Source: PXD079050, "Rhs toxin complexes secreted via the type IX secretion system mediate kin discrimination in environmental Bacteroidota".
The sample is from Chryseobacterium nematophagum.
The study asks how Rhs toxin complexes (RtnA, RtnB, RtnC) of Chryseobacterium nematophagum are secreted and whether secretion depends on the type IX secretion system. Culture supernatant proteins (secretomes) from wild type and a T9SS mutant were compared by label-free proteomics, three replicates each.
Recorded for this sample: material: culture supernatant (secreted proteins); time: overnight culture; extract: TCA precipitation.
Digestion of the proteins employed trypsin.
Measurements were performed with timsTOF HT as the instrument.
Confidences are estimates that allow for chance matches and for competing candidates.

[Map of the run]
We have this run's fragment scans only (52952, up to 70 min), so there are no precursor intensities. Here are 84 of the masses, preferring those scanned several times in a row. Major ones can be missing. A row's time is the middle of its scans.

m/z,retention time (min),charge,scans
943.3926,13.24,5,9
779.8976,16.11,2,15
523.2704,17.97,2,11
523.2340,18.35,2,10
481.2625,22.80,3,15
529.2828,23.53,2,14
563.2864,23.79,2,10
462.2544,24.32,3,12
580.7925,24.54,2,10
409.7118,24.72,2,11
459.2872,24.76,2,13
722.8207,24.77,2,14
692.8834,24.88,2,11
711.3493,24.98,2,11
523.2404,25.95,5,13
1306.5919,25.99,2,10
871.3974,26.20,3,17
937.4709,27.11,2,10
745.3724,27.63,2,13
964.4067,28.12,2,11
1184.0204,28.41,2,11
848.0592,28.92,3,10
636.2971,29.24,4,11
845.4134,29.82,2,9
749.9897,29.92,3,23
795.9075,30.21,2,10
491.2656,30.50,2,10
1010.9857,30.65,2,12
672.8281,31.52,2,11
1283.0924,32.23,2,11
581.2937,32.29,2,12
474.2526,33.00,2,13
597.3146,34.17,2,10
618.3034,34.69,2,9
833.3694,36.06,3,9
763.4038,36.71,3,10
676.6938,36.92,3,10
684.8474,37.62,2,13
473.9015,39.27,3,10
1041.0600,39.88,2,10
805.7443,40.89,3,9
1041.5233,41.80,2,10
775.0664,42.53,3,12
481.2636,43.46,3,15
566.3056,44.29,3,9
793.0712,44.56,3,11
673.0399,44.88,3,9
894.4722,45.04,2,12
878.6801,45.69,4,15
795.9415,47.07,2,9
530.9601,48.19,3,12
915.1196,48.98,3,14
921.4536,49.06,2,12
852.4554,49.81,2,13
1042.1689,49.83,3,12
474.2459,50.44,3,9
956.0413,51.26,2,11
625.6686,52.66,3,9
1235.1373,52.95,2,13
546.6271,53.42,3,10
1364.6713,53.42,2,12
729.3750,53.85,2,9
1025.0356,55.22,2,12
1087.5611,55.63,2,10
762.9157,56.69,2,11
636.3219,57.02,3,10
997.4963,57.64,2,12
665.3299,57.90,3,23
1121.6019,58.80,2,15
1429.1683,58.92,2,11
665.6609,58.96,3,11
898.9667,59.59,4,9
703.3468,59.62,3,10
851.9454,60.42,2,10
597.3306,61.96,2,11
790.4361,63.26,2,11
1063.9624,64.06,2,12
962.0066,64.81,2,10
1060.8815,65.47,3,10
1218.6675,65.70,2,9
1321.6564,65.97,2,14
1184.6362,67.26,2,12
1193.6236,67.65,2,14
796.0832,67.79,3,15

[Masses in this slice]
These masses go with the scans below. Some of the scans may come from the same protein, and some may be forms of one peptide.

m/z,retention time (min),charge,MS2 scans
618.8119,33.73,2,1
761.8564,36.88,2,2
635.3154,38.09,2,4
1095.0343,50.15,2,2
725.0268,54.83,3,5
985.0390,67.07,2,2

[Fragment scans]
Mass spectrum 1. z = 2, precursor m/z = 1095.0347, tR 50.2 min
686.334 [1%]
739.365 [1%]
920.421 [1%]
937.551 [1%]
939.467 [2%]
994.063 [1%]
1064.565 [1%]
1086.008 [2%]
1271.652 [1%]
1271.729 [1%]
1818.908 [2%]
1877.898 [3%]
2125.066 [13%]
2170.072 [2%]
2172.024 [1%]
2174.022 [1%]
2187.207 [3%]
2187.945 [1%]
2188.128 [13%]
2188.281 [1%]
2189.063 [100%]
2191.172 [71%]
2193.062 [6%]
Marked peaks: 939.467 [y(7)] | 1271.652 [y(10) +GFK] | 739.365 [b(13)-NH3++] | 1086.008 [parent-H2O++] | 2189.063 [parent]
Putative IDs:
  AIQLM(+15.99)TEDGFKPFEDYIR [0.60]
  none of these [0.40]
Protein: Iron-sulfur cluster assembly accessory protein (D1631_02690, A0A3M7LFD5), if the peptide is right

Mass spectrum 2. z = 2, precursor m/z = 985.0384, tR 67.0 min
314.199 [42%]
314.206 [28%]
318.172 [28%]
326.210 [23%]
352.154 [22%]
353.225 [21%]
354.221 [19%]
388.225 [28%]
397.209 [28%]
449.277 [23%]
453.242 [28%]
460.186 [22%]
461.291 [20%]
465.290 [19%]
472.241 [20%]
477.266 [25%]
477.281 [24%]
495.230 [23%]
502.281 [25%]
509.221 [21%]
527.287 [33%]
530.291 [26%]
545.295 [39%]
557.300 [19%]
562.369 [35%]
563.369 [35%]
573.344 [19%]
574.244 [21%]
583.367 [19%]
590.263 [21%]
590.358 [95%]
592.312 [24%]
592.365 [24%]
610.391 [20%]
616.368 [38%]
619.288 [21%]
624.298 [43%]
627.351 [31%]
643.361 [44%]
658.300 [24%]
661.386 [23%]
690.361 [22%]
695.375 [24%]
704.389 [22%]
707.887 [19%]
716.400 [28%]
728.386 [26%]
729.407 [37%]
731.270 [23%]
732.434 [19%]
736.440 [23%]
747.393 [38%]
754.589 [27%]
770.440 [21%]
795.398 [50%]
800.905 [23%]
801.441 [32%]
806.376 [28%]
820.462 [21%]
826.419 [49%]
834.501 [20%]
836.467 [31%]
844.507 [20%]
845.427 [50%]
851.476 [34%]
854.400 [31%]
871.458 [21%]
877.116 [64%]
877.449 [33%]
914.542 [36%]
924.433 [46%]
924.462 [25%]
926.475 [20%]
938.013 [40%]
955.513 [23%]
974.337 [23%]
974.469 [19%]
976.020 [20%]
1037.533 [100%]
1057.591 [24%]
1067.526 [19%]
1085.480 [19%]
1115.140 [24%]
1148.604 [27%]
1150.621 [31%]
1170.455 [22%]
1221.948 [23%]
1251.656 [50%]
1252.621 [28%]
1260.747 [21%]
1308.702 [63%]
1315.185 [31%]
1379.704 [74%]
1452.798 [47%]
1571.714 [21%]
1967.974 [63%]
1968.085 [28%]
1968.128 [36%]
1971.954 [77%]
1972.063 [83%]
Marked peaks: 318.172 [y(3) +NGK] | 545.295 [y(6) +GGL] | 795.398 [y(8) +YS] | 924.433 [y(9) +E] | 1037.533 [y(10) +L] | 1150.621 [y(11) +I] | 1251.656 [y(12) +T] | 1308.702 [y(13) +G] | 1379.704 [y(14) +A] | 690.361 [y(14)++] | 314.206 [b(3) +SIL] | 477.266 [b(4) +Y] | 590.358 [b(5) +L] | 661.386 [b(6) +A] | 801.441 [b(8)-H2O] | 914.542 [b(9)-H2O] | 449.277 [a(4)] | 976.020 [parent-H2O++]
Putative IDs:
  SILYLAGTILEYSGGLNGK [0.99]
Protein: Iron-sulfur cluster assembly accessory protein (D1631_02690, A0A3M7LFD5)

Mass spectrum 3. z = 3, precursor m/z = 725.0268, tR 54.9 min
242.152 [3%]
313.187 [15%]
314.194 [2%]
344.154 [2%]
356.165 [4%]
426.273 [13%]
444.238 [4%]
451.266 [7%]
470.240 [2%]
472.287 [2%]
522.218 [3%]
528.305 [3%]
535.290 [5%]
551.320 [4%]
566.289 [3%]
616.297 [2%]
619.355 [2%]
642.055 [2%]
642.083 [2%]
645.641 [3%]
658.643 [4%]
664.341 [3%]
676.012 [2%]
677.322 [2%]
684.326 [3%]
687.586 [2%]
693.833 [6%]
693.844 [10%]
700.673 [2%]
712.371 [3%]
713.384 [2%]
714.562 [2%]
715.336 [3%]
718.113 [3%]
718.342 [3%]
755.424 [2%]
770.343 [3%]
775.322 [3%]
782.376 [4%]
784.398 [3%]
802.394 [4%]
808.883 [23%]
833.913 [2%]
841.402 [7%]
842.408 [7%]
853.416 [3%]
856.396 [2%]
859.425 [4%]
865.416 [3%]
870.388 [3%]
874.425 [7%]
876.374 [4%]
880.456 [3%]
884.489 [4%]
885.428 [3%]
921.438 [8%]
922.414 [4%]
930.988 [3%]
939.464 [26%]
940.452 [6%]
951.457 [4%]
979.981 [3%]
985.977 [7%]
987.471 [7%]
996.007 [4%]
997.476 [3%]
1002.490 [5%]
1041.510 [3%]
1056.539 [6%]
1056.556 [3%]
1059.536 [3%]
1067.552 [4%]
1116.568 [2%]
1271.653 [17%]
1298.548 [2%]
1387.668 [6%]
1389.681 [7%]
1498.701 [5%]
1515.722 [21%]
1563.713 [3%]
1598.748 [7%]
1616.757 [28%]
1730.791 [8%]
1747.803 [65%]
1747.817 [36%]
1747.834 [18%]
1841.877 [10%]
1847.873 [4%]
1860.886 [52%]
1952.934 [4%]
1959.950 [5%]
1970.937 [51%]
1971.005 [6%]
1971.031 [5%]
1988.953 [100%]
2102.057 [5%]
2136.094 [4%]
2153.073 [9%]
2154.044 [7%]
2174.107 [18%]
Marked peaks: 451.266 [y(3) +YIR] | 566.289 [y(4) +D] | 842.408 [y(6) +FE] | 939.464 [y(7) +P] | 470.240 [y(7)++] | 1067.552 [y(8) +K] | 1271.653 [y(10) +GF] | 693.833 [y(11)++ +D] | 1515.722 [y(12) +E] | 1616.757 [y(13) +T] | 808.883 [y(13)++] | 1747.803 [y(14) +M] | 1860.886 [y(15) +L] | 1988.953 [y(16) +Q] | 2102.057 [y(17) +I] | 313.187 [b(3) +AIQ] | 426.273 [b(4) +L] | 677.322 [y(5)-H2O] | 921.438 [y(7)-H2O] | 922.414 [y(7)-NH3] | 1498.701 [y(12)-NH3] | 1598.748 [y(13)-H2O] | 1730.791 [y(14)-NH3] | 1970.937 [y(16)-H2O] | 985.977 [y(16)-H2O++] | 242.152 [int(IQ)]
Putative IDs:
  AIQLMTEDGFKPFEDYIR [0.99]
Protein: Iron-sulfur cluster assembly accessory protein (D1631_02690, A0A3M7LFD5)

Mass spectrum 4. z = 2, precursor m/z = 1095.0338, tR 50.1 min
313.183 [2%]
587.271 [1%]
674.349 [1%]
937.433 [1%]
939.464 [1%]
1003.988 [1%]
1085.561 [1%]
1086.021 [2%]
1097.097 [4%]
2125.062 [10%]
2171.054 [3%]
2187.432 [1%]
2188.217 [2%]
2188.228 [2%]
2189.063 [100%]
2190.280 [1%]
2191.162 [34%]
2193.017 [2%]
Marked peaks: 939.464 [y(7)] | 313.183 [b(3) +AIQ] | 674.349 [b(6) +LM(+15.99)T] | 1086.021 [parent-H2O++] | 2189.063 [parent]
Putative IDs:
  AIQLM(+15.99)TEDGFKPFEDYIR [0.60]
  none of these [0.40]
Protein: Iron-sulfur cluster assembly accessory protein (D1631_02690, A0A3M7LFD5), if the peptide is right

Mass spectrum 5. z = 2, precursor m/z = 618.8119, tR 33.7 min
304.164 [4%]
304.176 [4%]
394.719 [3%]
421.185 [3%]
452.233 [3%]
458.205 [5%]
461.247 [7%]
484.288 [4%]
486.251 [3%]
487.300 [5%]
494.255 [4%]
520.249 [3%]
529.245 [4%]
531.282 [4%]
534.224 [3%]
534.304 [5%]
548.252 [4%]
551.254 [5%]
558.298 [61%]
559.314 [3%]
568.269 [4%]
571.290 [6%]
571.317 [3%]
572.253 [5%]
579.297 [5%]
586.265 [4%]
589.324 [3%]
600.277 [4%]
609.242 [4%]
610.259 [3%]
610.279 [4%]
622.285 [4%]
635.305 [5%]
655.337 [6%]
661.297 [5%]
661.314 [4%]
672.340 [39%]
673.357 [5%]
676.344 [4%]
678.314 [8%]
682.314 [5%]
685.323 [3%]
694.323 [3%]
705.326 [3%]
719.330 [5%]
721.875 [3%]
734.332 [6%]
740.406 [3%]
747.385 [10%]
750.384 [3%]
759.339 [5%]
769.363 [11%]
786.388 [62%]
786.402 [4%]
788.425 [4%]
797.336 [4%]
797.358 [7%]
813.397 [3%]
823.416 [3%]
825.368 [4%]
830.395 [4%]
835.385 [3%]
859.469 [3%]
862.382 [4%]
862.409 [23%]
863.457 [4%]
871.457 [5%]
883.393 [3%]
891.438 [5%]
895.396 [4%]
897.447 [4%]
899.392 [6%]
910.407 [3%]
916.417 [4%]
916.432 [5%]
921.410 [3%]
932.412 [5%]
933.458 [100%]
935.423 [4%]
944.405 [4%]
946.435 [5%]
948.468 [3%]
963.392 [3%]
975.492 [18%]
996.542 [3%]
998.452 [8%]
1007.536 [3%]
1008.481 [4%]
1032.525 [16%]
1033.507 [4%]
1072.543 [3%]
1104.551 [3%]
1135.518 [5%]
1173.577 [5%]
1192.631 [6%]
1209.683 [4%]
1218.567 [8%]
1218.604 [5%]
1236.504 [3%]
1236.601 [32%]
Marked peaks: 461.247 [y(4)] | 558.298 [y(5) +P] | 672.340 [y(6) +N] | 786.388 [y(7) +N] | 933.458 [y(8) +F] | 1032.525 [y(9) +V] | 304.164 [b(3) +GFV] | 769.363 [y(7)-NH3] | 916.432 [y(8)-NH3] | 548.252 [b(5)-NH3] | 661.314 [b(6)-H2O] | 759.339 [b(7)-NH3]
Putative IDs:
  GFVFNNPNATR [0.99]
Protein: Iron-sulfur cluster assembly accessory protein (D1631_02690, A0A3M7LFD5)

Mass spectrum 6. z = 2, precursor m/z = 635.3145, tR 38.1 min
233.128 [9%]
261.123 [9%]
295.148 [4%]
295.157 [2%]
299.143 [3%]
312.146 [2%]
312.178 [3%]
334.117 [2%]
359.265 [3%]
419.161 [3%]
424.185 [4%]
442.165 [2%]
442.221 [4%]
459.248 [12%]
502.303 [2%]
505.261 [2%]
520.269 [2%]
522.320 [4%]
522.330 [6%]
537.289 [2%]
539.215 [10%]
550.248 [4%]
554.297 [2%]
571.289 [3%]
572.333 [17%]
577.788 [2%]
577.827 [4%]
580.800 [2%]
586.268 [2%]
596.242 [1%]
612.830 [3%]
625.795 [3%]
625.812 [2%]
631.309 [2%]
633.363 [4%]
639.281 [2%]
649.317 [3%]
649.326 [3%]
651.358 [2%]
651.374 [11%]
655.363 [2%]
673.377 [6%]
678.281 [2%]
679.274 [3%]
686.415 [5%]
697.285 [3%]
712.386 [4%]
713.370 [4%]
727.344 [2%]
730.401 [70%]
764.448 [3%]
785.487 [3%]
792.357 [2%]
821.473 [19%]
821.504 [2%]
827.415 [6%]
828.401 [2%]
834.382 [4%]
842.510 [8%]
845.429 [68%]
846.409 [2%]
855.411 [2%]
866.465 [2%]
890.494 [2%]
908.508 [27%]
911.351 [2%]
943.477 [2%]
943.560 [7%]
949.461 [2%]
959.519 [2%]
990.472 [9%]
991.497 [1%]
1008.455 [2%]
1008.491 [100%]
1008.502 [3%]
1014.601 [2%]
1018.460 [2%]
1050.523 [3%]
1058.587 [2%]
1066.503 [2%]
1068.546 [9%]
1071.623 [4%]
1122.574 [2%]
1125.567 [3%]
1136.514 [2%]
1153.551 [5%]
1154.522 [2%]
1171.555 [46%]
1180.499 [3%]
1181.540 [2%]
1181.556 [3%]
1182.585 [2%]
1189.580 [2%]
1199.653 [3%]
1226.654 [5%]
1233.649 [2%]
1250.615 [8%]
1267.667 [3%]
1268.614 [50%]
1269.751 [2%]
Marked peaks: 359.265 [y(3) +VLK] | 522.330 [y(4) +Y] | 651.374 [y(5) +E] | 764.448 [y(6) +L] | 821.473 [y(7) +G] | 908.508 [y(8) +S] | 1068.546 [y(9) +C(+57.02)] | 1125.567 [y(10) +G] | 1182.585 [y(11) +G] | 911.351 [b(9)] | 633.363 [y(5)-H2O] | 890.494 [y(8)-H2O] | 1050.523 [y(9)-H2O]
Putative IDs:
  SGGC(+57.02)SGLEYVLK [0.90]
Protein: Iron-sulfur cluster assembly accessory protein (D1631_02690, A0A3M7LFD5)

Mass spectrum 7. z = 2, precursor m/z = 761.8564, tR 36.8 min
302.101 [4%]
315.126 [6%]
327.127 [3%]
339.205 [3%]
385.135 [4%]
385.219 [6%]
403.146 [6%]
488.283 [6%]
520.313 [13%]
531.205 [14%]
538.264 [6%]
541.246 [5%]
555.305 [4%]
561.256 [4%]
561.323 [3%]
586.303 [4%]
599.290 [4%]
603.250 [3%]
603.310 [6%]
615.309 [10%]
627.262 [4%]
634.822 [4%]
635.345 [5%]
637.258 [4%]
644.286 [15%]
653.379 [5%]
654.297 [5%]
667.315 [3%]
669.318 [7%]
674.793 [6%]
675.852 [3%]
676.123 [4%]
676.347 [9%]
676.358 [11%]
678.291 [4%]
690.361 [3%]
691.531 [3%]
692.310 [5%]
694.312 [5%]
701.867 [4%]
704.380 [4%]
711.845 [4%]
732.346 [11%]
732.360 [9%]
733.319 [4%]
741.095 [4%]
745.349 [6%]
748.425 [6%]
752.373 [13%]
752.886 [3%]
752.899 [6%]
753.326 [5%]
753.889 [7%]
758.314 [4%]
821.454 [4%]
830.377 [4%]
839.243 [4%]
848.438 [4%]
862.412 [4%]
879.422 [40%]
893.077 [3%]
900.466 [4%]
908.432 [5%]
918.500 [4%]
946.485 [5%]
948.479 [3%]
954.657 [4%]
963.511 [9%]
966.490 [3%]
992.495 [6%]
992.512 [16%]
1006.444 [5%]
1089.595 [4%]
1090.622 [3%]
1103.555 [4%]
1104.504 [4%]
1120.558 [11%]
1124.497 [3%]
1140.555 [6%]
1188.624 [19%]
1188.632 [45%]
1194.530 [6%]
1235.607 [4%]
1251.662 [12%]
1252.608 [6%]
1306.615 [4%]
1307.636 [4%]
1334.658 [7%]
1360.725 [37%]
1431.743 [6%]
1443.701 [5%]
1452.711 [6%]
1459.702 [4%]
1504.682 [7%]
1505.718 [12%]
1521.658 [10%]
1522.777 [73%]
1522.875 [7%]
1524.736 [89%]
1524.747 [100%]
Marked peaks: 488.283 [y(4)] | 603.310 [y(5) +D] | 732.346 [y(6) +E] | 879.422 [y(7) +F] | 992.512 [y(8) +I] | 1120.558 [y(9) +Q] | 1235.607 [y(10) +D] | 1306.615 [y(11) +A] | 403.146 [b(4)] | 531.205 [b(5) +Q] | 644.286 [b(6) +I] | 1103.555 [y(9)-NH3] | 385.135 [b(4)-H2O] | 627.262 [b(6)-NH3]
Putative IDs:
  TDADQIFEDNNIK [0.99]
Protein: Iron-sulfur cluster assembly accessory protein (D1631_02690, A0A3M7LFD5)

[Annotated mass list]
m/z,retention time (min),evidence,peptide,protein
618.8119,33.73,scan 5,GFVFNNPNATR,Iron-sulfur cluster assembly accessory protein (A0A3M7LFD5)
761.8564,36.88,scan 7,TDADQIFEDNNIK,Iron-sulfur cluster assembly accessory protein (A0A3M7LFD5)
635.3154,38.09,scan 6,SGGC(+57.02)SGLEYVLK,Iron-sulfur cluster assembly accessory protein (A0A3M7LFD5)
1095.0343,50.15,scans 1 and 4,AIQLM(+15.99)TEDGFKPFEDYIR (uncertain),"Iron-sulfur cluster assembly accessory protein (A0A3M7LFD5), if the peptide is right"
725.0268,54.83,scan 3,AIQLMTEDGFKPFEDYIR,Iron-sulfur cluster assembly accessory protein (A0A3M7LFD5)
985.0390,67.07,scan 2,SILYLAGTILEYSGGLNGK,Iron-sulfur cluster assembly accessory protein (A0A3M7LFD5)

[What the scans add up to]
- Scans 2, 3, 5, 6 and 7: 5 peptides of Iron-sulfur cluster assembly accessory protein (D1631_02690, A0A3M7LFD5). These scans cover residues 12-29, 34-45, 51-63 and 70-99 of its 109 residues. Scans 1 and 4 may belong here too.